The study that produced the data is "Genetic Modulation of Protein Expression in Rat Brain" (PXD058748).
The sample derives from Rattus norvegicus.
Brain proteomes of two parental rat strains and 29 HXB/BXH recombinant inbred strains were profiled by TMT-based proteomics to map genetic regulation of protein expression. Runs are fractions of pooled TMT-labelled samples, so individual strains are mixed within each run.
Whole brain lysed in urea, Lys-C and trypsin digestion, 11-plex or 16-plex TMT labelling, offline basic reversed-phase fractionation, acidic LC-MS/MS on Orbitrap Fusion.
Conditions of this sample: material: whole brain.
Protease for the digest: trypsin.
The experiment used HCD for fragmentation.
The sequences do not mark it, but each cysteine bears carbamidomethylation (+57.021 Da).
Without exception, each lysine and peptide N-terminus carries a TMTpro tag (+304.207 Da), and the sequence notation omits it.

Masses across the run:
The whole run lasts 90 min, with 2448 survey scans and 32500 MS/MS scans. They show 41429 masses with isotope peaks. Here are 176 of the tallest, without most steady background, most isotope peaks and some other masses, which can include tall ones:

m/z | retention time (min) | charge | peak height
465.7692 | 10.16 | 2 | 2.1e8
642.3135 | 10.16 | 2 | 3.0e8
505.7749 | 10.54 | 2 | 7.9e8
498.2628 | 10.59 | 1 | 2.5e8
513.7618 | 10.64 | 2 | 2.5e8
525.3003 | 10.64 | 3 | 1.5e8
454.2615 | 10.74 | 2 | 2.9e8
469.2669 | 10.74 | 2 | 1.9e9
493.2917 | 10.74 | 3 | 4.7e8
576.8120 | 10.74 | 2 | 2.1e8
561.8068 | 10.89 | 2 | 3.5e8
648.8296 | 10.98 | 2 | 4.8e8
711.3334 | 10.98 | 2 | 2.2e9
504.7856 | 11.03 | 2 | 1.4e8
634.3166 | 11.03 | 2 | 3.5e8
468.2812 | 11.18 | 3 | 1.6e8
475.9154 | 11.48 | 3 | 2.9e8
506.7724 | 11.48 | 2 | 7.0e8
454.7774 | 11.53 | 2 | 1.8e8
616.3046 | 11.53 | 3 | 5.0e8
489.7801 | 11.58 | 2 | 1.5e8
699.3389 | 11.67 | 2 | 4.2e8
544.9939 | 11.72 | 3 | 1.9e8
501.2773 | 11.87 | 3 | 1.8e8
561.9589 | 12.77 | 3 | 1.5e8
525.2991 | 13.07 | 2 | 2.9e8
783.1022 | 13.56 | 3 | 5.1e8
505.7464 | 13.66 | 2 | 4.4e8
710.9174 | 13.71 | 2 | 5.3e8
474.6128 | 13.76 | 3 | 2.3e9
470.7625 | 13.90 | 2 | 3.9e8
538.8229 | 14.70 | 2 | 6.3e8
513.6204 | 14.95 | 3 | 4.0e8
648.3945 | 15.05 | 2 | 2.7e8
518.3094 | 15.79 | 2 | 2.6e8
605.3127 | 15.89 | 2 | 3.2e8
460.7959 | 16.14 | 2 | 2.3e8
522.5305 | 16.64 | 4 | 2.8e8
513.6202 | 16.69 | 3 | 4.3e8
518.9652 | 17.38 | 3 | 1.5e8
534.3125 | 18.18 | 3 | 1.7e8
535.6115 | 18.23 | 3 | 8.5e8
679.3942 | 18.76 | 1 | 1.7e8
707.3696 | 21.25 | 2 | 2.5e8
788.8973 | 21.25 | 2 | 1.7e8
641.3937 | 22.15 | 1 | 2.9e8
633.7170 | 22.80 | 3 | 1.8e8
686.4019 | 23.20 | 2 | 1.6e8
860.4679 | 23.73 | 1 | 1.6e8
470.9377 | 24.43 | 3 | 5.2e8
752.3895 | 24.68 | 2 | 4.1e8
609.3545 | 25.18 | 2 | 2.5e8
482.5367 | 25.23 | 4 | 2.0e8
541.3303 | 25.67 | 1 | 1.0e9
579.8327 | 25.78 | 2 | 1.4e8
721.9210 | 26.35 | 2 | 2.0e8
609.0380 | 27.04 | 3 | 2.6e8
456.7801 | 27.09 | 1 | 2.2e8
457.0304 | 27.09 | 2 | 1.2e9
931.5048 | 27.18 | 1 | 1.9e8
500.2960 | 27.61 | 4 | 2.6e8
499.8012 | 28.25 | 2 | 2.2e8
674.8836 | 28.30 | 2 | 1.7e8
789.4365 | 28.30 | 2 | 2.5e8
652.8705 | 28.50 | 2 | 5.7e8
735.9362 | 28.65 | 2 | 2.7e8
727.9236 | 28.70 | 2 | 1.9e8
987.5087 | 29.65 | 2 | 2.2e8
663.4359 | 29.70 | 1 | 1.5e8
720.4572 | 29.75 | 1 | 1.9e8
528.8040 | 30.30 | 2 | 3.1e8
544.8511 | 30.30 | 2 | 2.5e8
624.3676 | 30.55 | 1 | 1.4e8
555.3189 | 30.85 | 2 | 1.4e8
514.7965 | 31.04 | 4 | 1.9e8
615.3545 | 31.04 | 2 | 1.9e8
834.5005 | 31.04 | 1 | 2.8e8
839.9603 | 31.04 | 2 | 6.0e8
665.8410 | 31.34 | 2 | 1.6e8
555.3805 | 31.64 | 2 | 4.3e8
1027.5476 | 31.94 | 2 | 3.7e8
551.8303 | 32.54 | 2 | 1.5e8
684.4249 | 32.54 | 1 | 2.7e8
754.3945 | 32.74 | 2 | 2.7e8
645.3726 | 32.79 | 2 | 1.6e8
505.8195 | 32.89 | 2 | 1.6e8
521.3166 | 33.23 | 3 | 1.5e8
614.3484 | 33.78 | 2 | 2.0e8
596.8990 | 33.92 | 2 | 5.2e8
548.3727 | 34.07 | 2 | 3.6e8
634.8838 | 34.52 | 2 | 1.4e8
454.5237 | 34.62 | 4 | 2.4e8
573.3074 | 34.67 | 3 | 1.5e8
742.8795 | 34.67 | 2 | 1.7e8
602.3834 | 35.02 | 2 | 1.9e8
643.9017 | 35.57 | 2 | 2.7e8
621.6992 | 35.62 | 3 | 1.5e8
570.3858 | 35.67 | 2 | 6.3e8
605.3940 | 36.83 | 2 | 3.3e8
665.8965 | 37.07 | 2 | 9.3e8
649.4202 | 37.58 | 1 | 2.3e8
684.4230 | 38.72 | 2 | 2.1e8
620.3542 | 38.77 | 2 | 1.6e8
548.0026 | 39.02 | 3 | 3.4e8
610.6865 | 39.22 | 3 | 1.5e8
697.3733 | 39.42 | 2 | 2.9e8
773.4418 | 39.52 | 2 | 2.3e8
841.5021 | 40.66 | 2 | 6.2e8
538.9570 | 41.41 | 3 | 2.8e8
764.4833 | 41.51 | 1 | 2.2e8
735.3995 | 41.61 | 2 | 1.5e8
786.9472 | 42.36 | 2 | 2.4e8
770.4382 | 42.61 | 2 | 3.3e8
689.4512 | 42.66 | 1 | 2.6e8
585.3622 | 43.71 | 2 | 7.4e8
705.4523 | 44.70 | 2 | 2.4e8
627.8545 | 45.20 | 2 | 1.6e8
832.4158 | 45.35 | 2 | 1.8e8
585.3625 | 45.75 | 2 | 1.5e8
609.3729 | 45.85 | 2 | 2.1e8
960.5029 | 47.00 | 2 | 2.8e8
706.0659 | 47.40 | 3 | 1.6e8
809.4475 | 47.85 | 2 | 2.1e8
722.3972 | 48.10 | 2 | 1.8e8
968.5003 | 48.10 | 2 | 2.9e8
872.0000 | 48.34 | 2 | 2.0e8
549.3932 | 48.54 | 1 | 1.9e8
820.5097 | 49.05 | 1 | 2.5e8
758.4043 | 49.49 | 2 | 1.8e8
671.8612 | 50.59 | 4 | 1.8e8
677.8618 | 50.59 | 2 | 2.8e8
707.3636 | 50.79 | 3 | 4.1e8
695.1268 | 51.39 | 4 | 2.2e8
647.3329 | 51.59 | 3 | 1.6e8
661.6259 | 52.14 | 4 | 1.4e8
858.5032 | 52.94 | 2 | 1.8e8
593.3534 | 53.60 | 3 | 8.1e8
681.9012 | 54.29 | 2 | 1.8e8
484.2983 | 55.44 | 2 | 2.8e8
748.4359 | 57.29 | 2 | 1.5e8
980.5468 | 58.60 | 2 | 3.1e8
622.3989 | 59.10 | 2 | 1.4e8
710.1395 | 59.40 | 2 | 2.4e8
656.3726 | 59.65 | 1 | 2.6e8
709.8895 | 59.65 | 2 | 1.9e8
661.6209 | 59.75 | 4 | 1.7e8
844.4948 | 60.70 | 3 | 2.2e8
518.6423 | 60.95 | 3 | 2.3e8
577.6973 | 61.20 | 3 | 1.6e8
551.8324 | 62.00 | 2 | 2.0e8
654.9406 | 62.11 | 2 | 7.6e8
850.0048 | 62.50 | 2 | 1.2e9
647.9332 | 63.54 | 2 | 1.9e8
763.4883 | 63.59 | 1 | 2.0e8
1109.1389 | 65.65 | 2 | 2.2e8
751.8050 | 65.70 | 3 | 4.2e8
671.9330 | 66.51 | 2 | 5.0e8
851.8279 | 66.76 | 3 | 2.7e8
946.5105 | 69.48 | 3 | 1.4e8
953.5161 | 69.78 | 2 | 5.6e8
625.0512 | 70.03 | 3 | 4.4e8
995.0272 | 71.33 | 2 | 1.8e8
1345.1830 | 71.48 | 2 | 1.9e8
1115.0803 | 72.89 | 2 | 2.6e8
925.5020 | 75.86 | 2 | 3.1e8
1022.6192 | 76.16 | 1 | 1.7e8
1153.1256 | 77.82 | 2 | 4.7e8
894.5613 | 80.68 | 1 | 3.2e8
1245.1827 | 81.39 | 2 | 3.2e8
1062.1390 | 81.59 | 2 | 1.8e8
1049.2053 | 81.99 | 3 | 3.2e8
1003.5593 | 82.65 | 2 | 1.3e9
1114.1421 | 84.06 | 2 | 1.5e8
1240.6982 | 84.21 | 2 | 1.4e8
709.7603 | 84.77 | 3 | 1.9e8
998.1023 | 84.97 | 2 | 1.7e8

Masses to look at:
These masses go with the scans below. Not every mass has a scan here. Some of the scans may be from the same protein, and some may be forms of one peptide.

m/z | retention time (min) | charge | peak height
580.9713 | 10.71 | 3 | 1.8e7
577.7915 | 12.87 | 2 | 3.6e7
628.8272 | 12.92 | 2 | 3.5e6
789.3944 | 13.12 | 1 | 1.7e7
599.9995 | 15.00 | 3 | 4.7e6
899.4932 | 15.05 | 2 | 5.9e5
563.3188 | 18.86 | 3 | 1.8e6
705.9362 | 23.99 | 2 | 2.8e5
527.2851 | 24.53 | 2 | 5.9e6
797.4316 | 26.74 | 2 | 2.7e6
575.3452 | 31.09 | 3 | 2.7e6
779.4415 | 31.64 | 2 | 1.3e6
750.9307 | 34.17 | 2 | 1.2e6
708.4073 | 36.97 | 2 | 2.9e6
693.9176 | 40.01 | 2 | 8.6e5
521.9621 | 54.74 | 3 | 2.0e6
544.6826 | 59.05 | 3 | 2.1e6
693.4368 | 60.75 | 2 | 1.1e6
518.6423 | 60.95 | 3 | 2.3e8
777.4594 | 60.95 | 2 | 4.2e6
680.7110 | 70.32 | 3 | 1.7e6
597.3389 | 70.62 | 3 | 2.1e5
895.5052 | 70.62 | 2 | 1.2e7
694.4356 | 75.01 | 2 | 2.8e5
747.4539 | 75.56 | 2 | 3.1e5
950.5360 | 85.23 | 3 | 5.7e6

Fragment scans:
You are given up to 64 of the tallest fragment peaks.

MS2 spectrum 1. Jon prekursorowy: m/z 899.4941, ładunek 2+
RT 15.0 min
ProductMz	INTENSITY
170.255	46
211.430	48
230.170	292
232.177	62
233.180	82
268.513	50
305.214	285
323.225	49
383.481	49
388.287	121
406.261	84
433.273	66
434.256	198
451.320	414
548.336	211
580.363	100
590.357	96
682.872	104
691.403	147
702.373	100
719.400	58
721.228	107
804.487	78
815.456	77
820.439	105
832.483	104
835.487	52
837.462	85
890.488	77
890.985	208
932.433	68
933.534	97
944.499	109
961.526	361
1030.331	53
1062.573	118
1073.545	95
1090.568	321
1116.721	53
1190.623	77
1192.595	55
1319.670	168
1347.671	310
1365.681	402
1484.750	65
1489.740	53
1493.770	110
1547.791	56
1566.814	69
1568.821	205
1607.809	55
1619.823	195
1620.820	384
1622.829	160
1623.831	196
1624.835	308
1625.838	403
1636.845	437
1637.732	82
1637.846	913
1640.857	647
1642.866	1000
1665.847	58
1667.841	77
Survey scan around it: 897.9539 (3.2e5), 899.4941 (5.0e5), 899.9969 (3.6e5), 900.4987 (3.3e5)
Match: ERELEEQEK
Certainty: 0.99
Matched peaks:
y1 451.320
y2 580.363
y4 837.462
y8²⁺ 682.872
b1 434.256
b2 590.357
b3 719.400
b4 832.483
b5 961.526
b6 1090.568
b8 1347.671
y4-NH3 820.439
y7-H2O 1190.623
b3-NH3 702.373
b4-NH3 815.456
b5-NH3 944.499
b6-NH3 1073.545
a1 406.261
a3 691.403
a4 804.487
a5 933.534
a6 1062.573
a8 1319.670
prec-H2O²⁺ 890.488
prec-NH3²⁺ 890.985
whole tag 305.214

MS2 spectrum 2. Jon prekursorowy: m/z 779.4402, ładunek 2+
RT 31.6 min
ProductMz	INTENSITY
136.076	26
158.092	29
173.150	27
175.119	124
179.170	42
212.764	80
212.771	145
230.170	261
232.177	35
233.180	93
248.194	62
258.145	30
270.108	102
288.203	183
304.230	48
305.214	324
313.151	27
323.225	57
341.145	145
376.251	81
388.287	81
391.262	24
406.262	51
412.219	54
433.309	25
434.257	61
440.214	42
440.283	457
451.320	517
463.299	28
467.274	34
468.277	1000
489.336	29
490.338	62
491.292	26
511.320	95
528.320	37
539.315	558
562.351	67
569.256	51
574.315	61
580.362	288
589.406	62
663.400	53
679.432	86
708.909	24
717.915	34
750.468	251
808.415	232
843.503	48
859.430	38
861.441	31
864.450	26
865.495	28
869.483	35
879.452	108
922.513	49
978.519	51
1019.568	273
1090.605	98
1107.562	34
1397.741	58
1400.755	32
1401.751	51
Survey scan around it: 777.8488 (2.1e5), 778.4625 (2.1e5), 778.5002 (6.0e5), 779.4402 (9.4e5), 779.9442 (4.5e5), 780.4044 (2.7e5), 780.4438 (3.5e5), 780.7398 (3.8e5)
Match: YAPGDAVEK
Certainty: 0.99
Matched peaks:
y1 451.320
y2 580.362
y3 679.432
y4 750.468
y5 865.495
y6 922.513
y7 1019.568
y8 1090.605
b1 468.277
b2 539.315
b5 808.415
b6 879.452
b7 978.519
b8 1107.562
y1-H2O 433.309
y2-H2O 562.351
b6-H2O 861.441
a1 440.283
a2 511.320
int PGD 270.108
int APGD 341.145
int PGDAV 440.214
int PGDAVE 569.256
Imm-Y 136.076
whole tag 305.214

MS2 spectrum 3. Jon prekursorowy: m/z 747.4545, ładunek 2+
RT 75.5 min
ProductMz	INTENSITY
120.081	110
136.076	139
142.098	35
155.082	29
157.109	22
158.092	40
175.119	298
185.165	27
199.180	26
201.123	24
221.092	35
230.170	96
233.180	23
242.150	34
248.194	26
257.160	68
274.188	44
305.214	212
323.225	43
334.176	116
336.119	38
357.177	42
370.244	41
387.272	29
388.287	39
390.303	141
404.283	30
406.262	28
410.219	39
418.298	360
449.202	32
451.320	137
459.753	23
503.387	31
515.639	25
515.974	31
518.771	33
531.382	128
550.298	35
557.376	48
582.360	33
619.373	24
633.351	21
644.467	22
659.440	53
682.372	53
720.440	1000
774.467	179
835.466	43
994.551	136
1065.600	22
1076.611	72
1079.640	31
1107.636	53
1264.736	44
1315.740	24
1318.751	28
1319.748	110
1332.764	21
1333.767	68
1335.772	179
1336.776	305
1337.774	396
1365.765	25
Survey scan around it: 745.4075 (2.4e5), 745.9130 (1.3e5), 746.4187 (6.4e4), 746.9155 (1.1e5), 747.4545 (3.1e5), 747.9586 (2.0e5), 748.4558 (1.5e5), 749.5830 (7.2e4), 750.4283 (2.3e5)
Match: LLQDYGLIVR
Certainty: 0.99
Matched peaks:
y1 175.119
y2 274.188
y3 387.272
y5 557.376
y6 720.440
y7 835.466
y9 1076.611
b1 418.298
b2 531.382
b3 659.440
b4 774.467
b6 994.551
b7 1107.636
y1-H2O 157.109
y1-NH3 158.092
y2-NH3 257.160
y3-NH3 370.244
a1 390.303
a2 503.387
a7 1079.640
int YG 221.092
int LQ 242.150
int YGL 334.176
int DYG 336.119
int LQD 357.177
int DYGL 449.202
Imm-Y 136.076
whole tag 305.214

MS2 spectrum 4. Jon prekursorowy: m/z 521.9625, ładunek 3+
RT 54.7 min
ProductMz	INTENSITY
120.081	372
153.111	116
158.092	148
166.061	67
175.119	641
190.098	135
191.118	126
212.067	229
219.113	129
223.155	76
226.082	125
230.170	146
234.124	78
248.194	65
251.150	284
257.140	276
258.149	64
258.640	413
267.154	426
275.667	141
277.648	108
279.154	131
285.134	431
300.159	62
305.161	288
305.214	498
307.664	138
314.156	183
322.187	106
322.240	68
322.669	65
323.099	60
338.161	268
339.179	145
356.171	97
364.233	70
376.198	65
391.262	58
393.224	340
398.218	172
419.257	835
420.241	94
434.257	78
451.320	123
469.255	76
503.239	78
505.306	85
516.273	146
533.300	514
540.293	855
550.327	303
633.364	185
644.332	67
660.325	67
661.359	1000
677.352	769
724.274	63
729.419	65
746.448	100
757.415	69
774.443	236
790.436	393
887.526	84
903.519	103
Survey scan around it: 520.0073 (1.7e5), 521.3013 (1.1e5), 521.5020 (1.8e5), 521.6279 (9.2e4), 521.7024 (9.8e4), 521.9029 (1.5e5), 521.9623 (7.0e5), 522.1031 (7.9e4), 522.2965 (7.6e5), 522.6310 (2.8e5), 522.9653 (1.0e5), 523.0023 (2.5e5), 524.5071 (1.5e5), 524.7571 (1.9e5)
Match: NNQLLHFAFR
Certainty: 0.99
Matched peaks:
y1 175.119
y2 322.187
y3 393.224
y4 540.293
y5 677.352
y5²⁺ 339.179
y6 790.436
y7 903.519
b1 419.257
b2 533.300
b3 661.359
b4 774.443
b5 887.526
y1-NH3 158.092
y2-NH3 305.161
y3-NH3 376.198
y5-NH3 660.325
b2-NH3 516.273
b3-NH3 644.332
b4-NH3 757.415
a1 391.262
a2 505.306
a3 633.364
a4 746.448
int FA-CO 191.118
int FA 219.113
int LH-CO 223.155
int LH 251.150
int HF-CO 257.140
int HF 285.134
int HFA 356.171
int LLH 364.233
int LHF 398.218
int LHFA 469.255
int HFAF 503.239
Imm-F 120.081
whole tag 305.214

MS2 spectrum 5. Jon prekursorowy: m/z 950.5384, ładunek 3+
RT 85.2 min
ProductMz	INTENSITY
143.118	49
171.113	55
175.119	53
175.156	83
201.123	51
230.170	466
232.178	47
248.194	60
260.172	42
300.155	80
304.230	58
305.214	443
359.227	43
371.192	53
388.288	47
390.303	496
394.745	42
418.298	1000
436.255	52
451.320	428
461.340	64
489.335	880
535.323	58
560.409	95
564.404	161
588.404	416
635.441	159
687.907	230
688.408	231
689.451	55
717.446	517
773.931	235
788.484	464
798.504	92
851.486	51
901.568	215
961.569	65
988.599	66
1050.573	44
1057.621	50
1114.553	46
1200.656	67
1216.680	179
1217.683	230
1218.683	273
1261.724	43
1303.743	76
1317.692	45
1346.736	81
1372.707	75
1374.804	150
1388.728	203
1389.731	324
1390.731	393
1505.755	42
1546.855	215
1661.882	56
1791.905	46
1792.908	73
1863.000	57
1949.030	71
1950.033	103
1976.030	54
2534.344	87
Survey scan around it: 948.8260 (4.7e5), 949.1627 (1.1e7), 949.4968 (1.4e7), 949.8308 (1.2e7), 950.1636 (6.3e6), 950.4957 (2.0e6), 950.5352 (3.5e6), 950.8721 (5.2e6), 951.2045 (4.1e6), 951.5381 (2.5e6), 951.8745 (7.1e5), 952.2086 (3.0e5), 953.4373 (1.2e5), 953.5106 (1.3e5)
Match: LAVEALSSLDGDLSGRYYALK
Certainty: 0.99
Matched peaks:
y1 451.320
y2 564.404
y3 635.441
y4 798.504
y5 961.569
y8 1261.724
y9 1374.804
y9²⁺ 687.907
y11 1546.855
y11²⁺ 773.931
y12 1661.882
y15 1949.030
b1 418.298
b2 489.335
b3 588.404
b4 717.446
b5 788.484
b6 901.568
b7 988.599
b10 1303.743
b8-H2O 1057.621
a1 390.303
a2 461.340
a3 560.409
a4 689.451
int AV-CO 143.118
int AV 171.113
int LS 201.123
int AVE 300.155
int AVEA 371.192
whole tag 305.214
y9²⁺ isotope 688.408
y15 isotope 1950.033

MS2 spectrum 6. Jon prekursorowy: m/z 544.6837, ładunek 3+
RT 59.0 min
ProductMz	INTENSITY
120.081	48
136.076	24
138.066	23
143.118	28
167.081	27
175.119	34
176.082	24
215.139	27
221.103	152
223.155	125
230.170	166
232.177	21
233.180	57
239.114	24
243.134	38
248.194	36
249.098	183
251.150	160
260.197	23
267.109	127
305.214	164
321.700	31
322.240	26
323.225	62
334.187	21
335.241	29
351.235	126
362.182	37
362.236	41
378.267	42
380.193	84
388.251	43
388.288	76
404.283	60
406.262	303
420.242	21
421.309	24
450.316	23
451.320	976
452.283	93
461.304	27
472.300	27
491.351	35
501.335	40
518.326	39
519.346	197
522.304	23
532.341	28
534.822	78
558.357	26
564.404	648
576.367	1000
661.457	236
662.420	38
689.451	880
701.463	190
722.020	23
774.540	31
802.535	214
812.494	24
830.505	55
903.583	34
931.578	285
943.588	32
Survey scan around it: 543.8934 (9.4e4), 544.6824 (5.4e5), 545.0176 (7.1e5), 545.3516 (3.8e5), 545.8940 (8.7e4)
Match: TIGIIEHLK
Certainty: 0.99
Matched peaks:
y1 451.320
y2 564.404
y3 701.463
y3²⁺ 351.235
y4 830.505
y5 943.588
y5²⁺ 472.300
b1 406.262
b2 519.346
b3 576.367
b4 689.451
b5 802.535
b6 931.578
b7²⁺ 534.822
y4-H2O 812.494
b2-H2O 501.335
b3-H2O 558.357
a1 378.267
a2 491.351
a4 661.457
a5 774.540
a6 903.583
int IE-CO 215.139
int HL-CO 223.155
int EH-CO 239.114
int IE 243.134
int EH-H2O 249.098
int HL 251.150
int EH 267.109
int IEH-H2O 362.182
int IEH 380.193
whole tag 305.214

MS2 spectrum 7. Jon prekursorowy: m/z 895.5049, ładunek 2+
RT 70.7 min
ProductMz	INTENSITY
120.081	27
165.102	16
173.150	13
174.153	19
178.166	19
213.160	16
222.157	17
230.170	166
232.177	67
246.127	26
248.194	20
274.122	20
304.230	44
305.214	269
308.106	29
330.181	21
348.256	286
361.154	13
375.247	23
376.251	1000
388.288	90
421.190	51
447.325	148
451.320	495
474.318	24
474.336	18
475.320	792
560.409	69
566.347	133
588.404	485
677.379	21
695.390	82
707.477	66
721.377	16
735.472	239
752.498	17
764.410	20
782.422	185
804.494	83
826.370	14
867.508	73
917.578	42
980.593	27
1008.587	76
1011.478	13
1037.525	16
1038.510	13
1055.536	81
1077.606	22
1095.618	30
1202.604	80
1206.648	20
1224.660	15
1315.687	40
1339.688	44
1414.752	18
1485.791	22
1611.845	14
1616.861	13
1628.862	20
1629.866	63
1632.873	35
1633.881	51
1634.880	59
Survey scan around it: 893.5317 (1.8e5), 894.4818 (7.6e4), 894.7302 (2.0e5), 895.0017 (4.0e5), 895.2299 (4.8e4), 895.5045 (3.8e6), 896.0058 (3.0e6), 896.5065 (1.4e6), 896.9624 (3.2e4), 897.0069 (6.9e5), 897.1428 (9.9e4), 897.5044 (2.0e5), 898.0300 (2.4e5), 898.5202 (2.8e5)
Match: AVLFCLSEDK
Certainty: 0.99
Matched peaks:
y1 451.320
y2 566.347
y3 695.390
y4 782.422
y6 1055.536
y7 1202.604
y8 1315.687
y9 1414.752
b1 376.251
b2 475.320
b3 588.404
b4 735.472
b6 1008.587
b7 1095.618
b8 1224.660
b9 1339.688
y3-H2O 677.379
y4-H2O 764.410
y6-H2O 1037.525
y6-NH3 1038.510
b7-H2O 1077.606
b8-H2O 1206.648
a1 348.256
a2 447.325
a3 560.409
a4 707.477
a6 980.593
int VL 213.160
int CL-CO 246.127
int CL 274.122
int FC 308.106
int CLS 361.154
int LFC 421.190
Imm-F 120.081
whole tag 305.214

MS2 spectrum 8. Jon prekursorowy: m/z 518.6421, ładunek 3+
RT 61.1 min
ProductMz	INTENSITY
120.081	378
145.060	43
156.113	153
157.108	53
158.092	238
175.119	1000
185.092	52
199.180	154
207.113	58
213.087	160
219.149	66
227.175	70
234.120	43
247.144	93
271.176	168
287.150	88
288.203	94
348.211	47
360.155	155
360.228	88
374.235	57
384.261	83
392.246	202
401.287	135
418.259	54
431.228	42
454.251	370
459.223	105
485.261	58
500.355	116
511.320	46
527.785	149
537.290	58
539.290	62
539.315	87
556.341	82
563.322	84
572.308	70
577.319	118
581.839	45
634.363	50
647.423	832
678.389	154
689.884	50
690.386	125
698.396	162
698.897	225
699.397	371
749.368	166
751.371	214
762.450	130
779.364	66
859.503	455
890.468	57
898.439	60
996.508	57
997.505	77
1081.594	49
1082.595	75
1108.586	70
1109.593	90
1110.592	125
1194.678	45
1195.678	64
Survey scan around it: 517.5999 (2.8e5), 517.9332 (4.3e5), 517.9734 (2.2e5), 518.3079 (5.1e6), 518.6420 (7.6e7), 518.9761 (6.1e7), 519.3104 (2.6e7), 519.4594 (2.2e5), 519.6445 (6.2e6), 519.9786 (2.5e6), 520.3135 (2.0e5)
Match: SFRPDFVLIR
Certainty: 0.99
Matched peaks:
y1 175.119
y2 288.203
y3 401.287
y4 500.355
y5 647.423
y6 762.450
y7 859.503
y9²⁺ 581.839
b1 392.246
b2 539.315
b3²⁺ 348.211
b5²⁺ 454.251
b6²⁺ 527.785
b7²⁺ 577.319
y1-H2O 157.108
y1-NH3 158.092
y2-NH3 271.176
y3-NH3 384.261
b3-NH3 678.389
b5-NH3 890.468
a2 511.320
int PD-CO 185.092
int LI-CO 199.180
int PD 213.087
int FV-CO 219.149
int LI 227.175
int FV 247.144
int PDF 360.155
int FVL 360.228
int PDFV 459.223
int PDFVL 572.308
Imm-F 120.081

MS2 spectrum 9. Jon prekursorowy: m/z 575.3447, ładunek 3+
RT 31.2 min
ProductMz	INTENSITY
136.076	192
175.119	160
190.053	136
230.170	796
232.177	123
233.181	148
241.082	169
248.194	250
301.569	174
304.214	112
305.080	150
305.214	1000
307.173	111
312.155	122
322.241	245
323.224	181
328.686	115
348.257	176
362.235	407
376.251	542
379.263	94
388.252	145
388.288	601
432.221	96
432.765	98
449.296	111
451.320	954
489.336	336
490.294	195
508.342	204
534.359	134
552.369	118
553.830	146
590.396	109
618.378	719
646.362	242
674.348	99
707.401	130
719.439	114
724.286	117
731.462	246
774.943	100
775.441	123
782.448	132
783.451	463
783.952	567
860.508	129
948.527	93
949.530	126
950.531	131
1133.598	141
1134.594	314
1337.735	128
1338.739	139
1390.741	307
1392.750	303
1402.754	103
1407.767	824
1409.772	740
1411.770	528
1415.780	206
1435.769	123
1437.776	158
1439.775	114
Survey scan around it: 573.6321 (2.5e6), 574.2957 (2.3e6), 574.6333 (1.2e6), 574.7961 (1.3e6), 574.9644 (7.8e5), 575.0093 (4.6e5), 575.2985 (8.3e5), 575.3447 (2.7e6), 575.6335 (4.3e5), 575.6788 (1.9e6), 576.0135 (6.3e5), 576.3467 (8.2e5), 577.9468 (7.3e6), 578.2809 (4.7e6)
Match: ALELEQERK
Certainty: 0.99
Matched peaks:
y1 451.320
y2²⁺ 304.214
y4²⁺ 432.765
y6²⁺ 553.830
b1 376.251
b2 489.336
b3 618.378
b4 731.462
b5 860.508
y2-NH3 590.396
y3-NH3 719.439
a1 348.257
whole tag 305.214

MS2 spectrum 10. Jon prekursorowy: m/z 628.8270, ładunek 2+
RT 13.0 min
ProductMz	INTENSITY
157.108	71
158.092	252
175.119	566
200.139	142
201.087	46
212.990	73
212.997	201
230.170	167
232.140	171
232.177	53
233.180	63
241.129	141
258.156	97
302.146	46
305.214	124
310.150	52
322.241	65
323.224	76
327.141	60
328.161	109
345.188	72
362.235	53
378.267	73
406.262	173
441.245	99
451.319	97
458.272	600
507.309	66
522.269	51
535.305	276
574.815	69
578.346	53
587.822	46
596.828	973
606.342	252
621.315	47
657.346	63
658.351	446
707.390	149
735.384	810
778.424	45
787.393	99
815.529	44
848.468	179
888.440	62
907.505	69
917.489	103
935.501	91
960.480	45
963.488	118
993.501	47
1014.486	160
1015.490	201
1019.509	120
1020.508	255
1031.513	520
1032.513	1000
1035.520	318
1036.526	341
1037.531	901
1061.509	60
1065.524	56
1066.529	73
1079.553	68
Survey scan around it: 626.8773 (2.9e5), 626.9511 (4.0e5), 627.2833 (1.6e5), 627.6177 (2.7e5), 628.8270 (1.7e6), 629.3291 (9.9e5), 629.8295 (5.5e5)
Match: TEAELSM[+15.9949]R
Certainty: 0.99
Matched peaks:
y1 175.119
y4 522.269
b1 406.262
b2 535.305
b3 606.342
b4 735.384
b5 848.468
b6 935.501
y1-H2O 157.108
y1-NH3 158.092
y2-CH4SO 258.156
y3-CH4SO 345.188
y4-CH4SO 458.272
y6-CH4SO 658.351
y7-CH4SO 787.393
b6-H2O 917.489
a1 378.267
a2 507.309
a3 578.346
a4 707.390
a6 907.505
prec-CH4SO²⁺ 596.828
whole tag 305.214

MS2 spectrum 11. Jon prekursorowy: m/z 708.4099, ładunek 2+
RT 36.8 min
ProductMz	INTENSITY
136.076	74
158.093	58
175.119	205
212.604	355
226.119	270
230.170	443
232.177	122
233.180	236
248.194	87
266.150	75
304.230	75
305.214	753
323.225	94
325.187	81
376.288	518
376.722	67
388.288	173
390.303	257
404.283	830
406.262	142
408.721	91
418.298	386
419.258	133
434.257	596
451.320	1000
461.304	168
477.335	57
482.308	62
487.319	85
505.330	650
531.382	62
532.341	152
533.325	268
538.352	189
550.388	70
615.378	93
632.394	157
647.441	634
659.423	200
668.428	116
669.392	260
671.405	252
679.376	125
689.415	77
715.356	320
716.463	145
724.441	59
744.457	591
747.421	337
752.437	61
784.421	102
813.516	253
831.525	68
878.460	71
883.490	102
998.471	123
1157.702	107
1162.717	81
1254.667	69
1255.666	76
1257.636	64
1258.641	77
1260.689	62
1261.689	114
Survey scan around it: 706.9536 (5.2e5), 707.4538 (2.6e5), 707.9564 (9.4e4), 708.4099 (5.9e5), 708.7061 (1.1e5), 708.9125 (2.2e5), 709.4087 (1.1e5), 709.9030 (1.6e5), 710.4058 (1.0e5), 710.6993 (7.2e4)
Match: EVVDMSK
Certainty: 0.99
Matched peaks:
y1 451.320
y2 538.352
y3 669.392
y4 784.421
y5 883.490
b1 434.257
b2 533.325
b3 632.394
b4 747.421
b5 878.460
a1 406.262
a2 505.330
whole tag 305.214

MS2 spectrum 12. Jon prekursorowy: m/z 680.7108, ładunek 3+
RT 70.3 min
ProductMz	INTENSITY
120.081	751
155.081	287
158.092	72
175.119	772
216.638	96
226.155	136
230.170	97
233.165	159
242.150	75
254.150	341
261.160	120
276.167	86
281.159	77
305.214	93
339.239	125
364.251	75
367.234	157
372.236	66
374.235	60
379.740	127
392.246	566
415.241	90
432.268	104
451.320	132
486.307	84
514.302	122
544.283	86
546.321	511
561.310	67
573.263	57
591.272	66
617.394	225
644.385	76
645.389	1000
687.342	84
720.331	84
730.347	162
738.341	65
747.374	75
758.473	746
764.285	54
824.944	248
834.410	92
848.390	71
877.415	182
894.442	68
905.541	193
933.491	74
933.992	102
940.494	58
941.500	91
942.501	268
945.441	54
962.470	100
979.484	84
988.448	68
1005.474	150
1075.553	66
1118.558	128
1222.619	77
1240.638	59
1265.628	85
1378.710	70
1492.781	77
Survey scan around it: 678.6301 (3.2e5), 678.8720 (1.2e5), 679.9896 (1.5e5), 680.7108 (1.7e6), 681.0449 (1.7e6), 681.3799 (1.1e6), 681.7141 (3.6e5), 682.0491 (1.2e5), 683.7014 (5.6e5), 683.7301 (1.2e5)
Match: SPGVLFLQFGEETRR
Certainty: 0.99
Matched peaks:
y1 175.119
y3 432.268
y3²⁺ 216.638
y4 561.310
y4²⁺ 281.159
y6 747.374
y7 894.442
y14²⁺ 824.944
b1 392.246
b3 546.321
b4 645.389
b5 758.473
b6 905.541
y1-NH3 158.092
y3-NH3 415.241
y4-NH3 544.283
y6-NH3 730.347
y7-NH3 877.415
y8-NH3 1005.474
y9-NH3 1118.558
y10-NH3 1265.628
y11-NH3 1378.710
a1 364.251
a4 617.394
int PG 155.081
int LF-CO 233.165
int LQ 242.150
int PGV 254.150
int LF 261.160
int PGVL 367.234
int PGVLF 514.302
Imm-F 120.081
whole tag 305.214

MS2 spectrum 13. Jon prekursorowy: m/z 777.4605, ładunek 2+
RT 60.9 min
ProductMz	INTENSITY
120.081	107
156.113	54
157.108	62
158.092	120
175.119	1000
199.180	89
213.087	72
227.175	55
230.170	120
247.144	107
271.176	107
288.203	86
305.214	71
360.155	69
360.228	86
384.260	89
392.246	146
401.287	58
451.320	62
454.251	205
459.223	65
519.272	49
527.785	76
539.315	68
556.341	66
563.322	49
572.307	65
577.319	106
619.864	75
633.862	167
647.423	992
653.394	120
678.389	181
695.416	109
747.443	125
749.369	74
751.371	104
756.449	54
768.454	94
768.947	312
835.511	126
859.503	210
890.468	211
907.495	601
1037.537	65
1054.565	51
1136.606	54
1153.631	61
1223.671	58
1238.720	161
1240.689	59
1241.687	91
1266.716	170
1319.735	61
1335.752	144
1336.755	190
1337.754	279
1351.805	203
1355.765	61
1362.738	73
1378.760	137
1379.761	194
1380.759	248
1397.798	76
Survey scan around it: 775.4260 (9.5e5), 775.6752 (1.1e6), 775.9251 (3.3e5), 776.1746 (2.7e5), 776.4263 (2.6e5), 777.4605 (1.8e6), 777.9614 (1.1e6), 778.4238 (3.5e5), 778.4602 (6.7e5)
Same neutral mass as scan 8, at another charge and at about the same time. Recurring here: scan 8's b5²⁺, b6²⁺, b7²⁺, y1, y2, y3, y5 and y7.
Match: SFRPDFVLIR
Certainty: 0.99
Matched peaks:
y1 175.119
y2 288.203
y3 401.287
y5 647.423
y7 859.503
b1 392.246
b2 539.315
b3 695.416
b5 907.495
b5²⁺ 454.251
b6 1054.565
b6²⁺ 527.785
b7 1153.631
b7²⁺ 577.319
b8 1266.716
b8²⁺ 633.862
y1-H2O 157.108
y1-NH3 158.092
y2-NH3 271.176
y3-NH3 384.260
b3-NH3 678.389
b5-NH3 890.468
b6-NH3 1037.537
b6-NH3²⁺ 519.272
b7-NH3 1136.606
a8 1238.720
prec-H2O²⁺ 768.454
prec-NH3²⁺ 768.947
int LI-CO 199.180
int PD 213.087
int LI 227.175
int FV 247.144
int PDF 360.155
int FVL 360.228
int PDFV 459.223
int PDFVL 572.307
Imm-F 120.081
whole tag 305.214

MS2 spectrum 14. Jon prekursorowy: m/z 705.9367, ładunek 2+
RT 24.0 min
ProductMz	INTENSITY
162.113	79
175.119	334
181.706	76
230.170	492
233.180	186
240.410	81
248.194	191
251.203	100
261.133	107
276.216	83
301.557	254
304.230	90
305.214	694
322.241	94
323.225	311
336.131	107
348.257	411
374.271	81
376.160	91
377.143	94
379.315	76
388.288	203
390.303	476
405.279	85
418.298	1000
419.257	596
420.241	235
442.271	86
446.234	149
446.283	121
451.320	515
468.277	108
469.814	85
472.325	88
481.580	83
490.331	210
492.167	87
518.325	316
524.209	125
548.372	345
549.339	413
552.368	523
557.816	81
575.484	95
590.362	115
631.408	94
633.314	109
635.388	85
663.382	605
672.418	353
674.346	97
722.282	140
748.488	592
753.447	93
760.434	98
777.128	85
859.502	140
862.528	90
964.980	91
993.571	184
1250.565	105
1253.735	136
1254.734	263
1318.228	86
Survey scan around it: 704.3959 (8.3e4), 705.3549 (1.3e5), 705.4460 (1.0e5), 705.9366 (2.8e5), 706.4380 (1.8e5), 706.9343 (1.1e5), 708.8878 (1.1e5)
Match: LMNPVTK
Certainty: 0.99
Matched peaks:
y1 451.320
y2 552.368
y4 748.488
y5 862.528
y6 993.571
b1 418.298
b2 549.339
b3 663.382
b4 760.434
b5 859.502
a1 390.303
a3 635.388
whole tag 305.214

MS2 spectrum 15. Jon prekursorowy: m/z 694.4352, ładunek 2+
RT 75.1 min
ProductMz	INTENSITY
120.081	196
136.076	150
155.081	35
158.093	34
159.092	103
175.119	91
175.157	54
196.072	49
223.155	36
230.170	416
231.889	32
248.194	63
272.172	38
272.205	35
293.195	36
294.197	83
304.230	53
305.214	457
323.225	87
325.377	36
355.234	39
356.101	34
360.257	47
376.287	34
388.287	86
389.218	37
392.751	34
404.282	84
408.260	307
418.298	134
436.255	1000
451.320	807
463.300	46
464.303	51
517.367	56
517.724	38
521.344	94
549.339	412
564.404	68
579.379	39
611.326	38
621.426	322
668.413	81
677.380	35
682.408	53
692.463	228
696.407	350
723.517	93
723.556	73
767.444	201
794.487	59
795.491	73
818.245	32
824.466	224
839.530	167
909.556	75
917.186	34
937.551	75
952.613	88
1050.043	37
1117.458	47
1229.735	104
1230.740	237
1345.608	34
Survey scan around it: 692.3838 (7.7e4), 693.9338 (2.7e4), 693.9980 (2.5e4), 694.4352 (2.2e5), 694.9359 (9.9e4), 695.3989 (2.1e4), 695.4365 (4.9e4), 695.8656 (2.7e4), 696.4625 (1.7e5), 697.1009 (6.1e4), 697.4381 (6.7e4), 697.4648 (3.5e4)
Match: MIFAGIK
Certainty: 0.99
Matched peaks:
y1 451.320
y2 564.404
y3 621.426
y4 692.463
y5 839.530
y6 952.613
b1 436.255
b2 549.339
b3 696.407
b4 767.444
b5 824.466
b6 937.551
a1 408.260
a2 521.344
a3 668.413
a6 909.556
int IFAG 389.218
Imm-F 120.081
whole tag 305.214

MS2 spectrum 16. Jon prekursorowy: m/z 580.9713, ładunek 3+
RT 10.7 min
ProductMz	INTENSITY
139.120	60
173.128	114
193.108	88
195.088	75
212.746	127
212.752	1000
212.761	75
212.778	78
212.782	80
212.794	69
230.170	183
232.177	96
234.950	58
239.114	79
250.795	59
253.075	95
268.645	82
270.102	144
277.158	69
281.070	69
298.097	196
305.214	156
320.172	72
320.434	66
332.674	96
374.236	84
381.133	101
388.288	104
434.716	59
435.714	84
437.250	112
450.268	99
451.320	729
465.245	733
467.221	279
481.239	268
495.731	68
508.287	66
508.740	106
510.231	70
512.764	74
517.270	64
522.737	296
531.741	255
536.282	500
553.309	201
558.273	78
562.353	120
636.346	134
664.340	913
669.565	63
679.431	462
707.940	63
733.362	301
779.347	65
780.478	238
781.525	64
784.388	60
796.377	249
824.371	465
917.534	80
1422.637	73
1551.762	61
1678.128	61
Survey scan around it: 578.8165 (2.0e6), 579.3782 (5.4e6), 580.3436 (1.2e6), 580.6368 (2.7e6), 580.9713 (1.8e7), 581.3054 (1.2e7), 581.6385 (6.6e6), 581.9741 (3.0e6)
Match: CAQCHTVEK
Certainty: 0.99
Matched peaks:
y1 451.320
y3 679.431
y4 780.478
y5 917.534
b1 465.245
b2 536.282
b3 664.340
b4 824.371
b6²⁺ 531.741
y2-H2O 562.353
y5-H2O²⁺ 450.268
b6-H2O²⁺ 522.737
a1 437.250
a2 508.287
a3 636.346
a4 796.377
int HT 239.114
int CH-CO 270.102
int CH 298.097
int HTVE 467.221
whole tag 305.214

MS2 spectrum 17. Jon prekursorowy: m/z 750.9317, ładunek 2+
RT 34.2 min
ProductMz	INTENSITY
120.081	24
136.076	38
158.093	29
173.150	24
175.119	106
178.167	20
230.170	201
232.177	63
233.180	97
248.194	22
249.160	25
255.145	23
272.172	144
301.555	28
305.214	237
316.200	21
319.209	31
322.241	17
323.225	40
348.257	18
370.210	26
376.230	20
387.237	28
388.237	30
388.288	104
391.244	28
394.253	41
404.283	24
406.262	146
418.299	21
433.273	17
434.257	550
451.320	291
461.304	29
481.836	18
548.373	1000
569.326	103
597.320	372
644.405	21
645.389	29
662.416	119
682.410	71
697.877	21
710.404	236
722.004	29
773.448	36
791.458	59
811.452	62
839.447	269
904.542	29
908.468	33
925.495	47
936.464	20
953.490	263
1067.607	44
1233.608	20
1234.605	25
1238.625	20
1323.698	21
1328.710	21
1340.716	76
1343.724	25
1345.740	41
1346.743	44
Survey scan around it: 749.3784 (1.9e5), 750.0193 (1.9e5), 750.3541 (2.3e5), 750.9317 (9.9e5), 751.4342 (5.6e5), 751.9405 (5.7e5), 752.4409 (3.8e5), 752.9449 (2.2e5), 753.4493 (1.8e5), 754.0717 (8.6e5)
Match: EYLENPK
Certainty: 0.99
Matched peaks:
y1 451.320
y2 548.373
y3 662.416
y4 791.458
y5 904.542
y6 1067.607
b1 434.257
b2 597.320
b3 710.404
b4 839.447
b5 953.490
y3-H2O 644.405
y3-NH3 645.389
y4-H2O 773.448
b5-NH3 936.464
a1 406.262
a2 569.326
a3 682.410
a4 811.452
a5 925.495
Imm-Y 136.076
whole tag 305.214

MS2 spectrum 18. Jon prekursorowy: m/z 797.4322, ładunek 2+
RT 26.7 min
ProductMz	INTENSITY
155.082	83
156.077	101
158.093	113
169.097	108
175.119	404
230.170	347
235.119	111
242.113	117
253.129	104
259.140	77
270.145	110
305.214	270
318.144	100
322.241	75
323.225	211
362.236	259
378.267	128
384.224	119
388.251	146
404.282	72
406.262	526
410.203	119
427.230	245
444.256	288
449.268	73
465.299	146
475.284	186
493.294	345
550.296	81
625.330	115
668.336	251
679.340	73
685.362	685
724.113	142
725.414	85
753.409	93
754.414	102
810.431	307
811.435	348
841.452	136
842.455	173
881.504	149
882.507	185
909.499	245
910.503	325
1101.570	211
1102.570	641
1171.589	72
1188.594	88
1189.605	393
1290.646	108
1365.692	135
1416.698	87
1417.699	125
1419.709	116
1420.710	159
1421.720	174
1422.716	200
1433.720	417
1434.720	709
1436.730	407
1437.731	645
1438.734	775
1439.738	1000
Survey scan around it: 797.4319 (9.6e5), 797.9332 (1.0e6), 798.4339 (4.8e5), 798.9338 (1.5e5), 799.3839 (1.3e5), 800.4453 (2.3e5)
Match: TSPYGVPGSPATR
Certainty: 0.99
Matched peaks:
y1 175.119
y4 444.256
y7 685.362
y9 841.452
y11 1101.570
y12 1188.594
b1 406.262
b2 493.294
b4 753.409
b5 810.431
b6 909.499
y1-NH3 158.093
y2-NH3 259.140
y4-NH3 427.230
y7-NH3 668.336
b2-H2O 475.284
a1 378.267
a2 465.299
a4 725.414
a6 881.504
int PGS 242.113
int PAT 270.145
int PYG 318.144
int PGSPA 410.203
whole tag 305.214

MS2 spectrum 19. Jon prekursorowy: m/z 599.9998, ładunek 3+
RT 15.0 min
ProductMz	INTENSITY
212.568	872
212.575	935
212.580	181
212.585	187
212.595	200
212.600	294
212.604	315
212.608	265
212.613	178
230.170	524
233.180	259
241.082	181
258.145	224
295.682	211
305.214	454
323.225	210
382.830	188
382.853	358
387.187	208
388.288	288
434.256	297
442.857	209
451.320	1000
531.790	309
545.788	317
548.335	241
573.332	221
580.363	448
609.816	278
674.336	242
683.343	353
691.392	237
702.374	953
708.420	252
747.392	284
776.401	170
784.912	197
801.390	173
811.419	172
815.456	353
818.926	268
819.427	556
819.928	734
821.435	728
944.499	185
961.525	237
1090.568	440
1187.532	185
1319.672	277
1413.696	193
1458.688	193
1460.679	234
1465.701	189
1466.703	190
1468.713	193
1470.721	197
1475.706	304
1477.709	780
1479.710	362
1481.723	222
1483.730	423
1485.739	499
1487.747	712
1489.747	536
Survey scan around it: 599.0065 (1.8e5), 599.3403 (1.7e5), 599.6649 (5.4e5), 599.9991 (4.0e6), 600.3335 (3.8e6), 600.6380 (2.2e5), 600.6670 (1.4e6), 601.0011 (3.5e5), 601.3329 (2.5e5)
Same neutral mass as scan 1, in a different charge state and at about the same time. Recurring here: that scan's b1, b5, b6, y1 and y2.
Match: ERELEEQEK
Certainty: 0.99
Matched peaks:
y1 451.320
y2 580.363
y3 708.420
b1 434.256
b2²⁺ 295.682
b5 961.525
b6 1090.568
b6²⁺ 545.788
b7²⁺ 609.816
b8²⁺ 674.336
y6-NH3²⁺ 531.790
b2-NH3 573.332
b3-NH3 702.374
b4-NH3 815.456
b5-NH3 944.499
whole tag 305.214

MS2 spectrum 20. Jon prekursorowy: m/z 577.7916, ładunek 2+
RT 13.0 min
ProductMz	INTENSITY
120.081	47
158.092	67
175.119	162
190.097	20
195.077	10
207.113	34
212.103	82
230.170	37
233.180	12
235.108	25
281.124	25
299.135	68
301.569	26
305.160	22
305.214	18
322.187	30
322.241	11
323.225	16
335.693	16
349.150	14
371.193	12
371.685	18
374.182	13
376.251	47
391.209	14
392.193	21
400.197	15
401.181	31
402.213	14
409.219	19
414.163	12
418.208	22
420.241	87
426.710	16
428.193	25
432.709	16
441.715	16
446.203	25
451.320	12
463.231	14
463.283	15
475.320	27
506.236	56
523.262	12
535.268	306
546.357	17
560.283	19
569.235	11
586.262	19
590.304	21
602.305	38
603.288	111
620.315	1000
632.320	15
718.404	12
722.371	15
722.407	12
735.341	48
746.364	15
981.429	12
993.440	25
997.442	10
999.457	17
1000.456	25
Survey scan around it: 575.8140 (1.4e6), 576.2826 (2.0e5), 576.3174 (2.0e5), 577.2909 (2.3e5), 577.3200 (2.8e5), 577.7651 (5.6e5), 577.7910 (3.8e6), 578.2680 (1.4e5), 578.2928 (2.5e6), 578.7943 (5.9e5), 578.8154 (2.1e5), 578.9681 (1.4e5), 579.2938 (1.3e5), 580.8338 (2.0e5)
Match: DDPNSFR
Certainty: 0.99
Matched peaks:
y1 175.119
y2 322.187
y3 409.219
y4 523.262
y5 620.315
y6 735.341
b1 420.241
b2 535.268
b3 632.320
b4 746.364
y1-NH3 158.092
y2-NH3 305.160
y3-H2O 391.209
y3-NH3 392.193
y4-NH3 506.236
y5-H2O 602.305
y5-NH3 603.288
int SF-CO 207.113
int PN 212.103
int SF 235.108
int PNS-H2O 281.124
int PNS 299.135
int NSF 349.150
int DPNS 414.163
int PNSF 446.203
Imm-F 120.081
whole tag 305.214

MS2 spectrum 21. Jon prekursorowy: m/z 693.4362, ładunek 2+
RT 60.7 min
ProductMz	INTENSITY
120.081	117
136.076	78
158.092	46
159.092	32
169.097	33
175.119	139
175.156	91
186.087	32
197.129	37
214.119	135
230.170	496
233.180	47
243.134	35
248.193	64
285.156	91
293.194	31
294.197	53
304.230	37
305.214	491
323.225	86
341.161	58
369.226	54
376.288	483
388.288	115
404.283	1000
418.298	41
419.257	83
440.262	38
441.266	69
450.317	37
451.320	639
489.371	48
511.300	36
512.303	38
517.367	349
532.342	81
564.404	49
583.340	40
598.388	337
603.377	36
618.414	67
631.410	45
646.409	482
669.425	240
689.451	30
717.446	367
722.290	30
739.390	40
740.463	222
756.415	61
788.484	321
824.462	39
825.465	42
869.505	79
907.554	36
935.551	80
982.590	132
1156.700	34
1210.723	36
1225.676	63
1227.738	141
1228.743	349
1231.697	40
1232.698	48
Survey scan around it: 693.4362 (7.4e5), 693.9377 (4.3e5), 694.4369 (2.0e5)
Match: VIEAAFK
Certainty: 0.25
Next best: VIAEAFK (prob. 0.10); VLAEAFK (prob. 0.10); something unlisted (prob. 0.55)
Matched peaks for the first candidate:
y1 451.320
y2 598.388
y3 669.425
y4 740.463
y5 869.505
y6 982.590
b1 404.283
b2 517.367
b3 646.409
b4 717.446
b5 788.484
b6 935.551
a1 376.288
a2 489.371
a3 618.414
a4 689.451
a6 907.554
int IE 243.134
Imm-F 120.081
whole tag 305.214

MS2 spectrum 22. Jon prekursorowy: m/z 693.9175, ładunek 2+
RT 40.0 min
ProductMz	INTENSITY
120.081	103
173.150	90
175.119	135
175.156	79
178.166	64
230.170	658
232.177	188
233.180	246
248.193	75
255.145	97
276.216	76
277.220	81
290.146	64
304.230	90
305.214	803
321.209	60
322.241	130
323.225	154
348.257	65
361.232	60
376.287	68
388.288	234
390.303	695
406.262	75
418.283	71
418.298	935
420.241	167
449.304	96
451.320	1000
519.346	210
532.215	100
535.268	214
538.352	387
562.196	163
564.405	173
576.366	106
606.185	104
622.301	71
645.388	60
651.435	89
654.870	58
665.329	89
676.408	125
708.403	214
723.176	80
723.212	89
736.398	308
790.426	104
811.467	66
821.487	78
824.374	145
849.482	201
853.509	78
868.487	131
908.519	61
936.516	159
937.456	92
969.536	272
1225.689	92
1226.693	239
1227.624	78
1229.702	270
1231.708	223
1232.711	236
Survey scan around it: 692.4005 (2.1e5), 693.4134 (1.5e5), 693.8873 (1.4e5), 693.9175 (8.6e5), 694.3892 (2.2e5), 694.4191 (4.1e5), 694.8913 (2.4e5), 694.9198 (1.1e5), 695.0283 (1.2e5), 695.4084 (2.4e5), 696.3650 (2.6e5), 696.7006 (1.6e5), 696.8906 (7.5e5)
Match: ITGCLSK
Certainty: 0.99
Matched peaks:
y1 451.320
y2 538.352
y3 651.435
y4 811.467
y5 868.487
y6 969.536
b1 418.298
b2 519.346
b3 576.366
b4 736.398
b5 849.482
b6 936.516
a1 390.303
a4 708.403
a5 821.487
a6 908.519
whole tag 305.214

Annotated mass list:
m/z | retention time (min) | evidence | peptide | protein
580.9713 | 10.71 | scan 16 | CAQCHTVEK | Cycs (or a close relative)
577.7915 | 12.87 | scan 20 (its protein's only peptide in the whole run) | DDPNSFR | Sec23a (rests on one peptide)
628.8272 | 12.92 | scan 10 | TEAELSM[+15.9949]R | Srcin1
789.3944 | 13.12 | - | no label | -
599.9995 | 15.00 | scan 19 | ERELEEQEK | Usp47
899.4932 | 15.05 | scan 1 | ERELEEQEK | Usp47
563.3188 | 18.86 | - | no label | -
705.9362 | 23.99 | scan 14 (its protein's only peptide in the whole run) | LMNPVTK | Slc17a7 (rests on one peptide)
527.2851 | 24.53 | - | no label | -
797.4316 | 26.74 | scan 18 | TSPYGVPGSPATR | Hcn2
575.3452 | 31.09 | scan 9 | ALELEQERK | Msn
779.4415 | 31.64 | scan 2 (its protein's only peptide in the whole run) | YAPGDAVEK | Nat10 (rests on one peptide)
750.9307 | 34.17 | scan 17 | EYLENPK | Cycs (or a close relative)
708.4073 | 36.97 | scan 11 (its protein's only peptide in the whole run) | EVVDMSK | Uaca (rests on one peptide)
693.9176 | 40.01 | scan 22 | ITGCLSK | Dock4
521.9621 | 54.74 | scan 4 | NNQLLHFAFR | Rogdi
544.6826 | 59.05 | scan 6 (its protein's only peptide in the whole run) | TIGIIEHLK | Lig4 (rests on one peptide)
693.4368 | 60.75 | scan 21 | VIEAAFK (only a guess) | -
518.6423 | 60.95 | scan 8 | SFRPDFVLIR | Syn2
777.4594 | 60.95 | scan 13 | SFRPDFVLIR | Syn2
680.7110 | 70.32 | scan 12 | SPGVLFLQFGEETRR | Srcin1
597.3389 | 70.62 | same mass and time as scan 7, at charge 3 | AVLFCLSEDK | Cfl1
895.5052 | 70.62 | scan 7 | AVLFCLSEDK | Cfl1
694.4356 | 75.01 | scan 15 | MIFAGIK | Cycs (or a close relative)
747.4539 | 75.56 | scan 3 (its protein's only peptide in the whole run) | LLQDYGLIVR | Exd2 (rests on one peptide)
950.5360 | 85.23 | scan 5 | LAVEALSSLDGDLSGRYYALK | Ckb

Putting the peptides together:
- Scans 10 and 12: 2 peptides of SRC kinase signaling inhibitor 1 (Srcin1, Q9QXY2). These scans cover residues 214-228 and 723-730 of its 1197 residues.
- Scans 15, 16 and 17: 3 peptides of Cytochrome c, somatic (Cycs, P62898). These scans cover residues 15-23, 67-73 and 81-87 of its 105 residues. Each could also come from a close relative.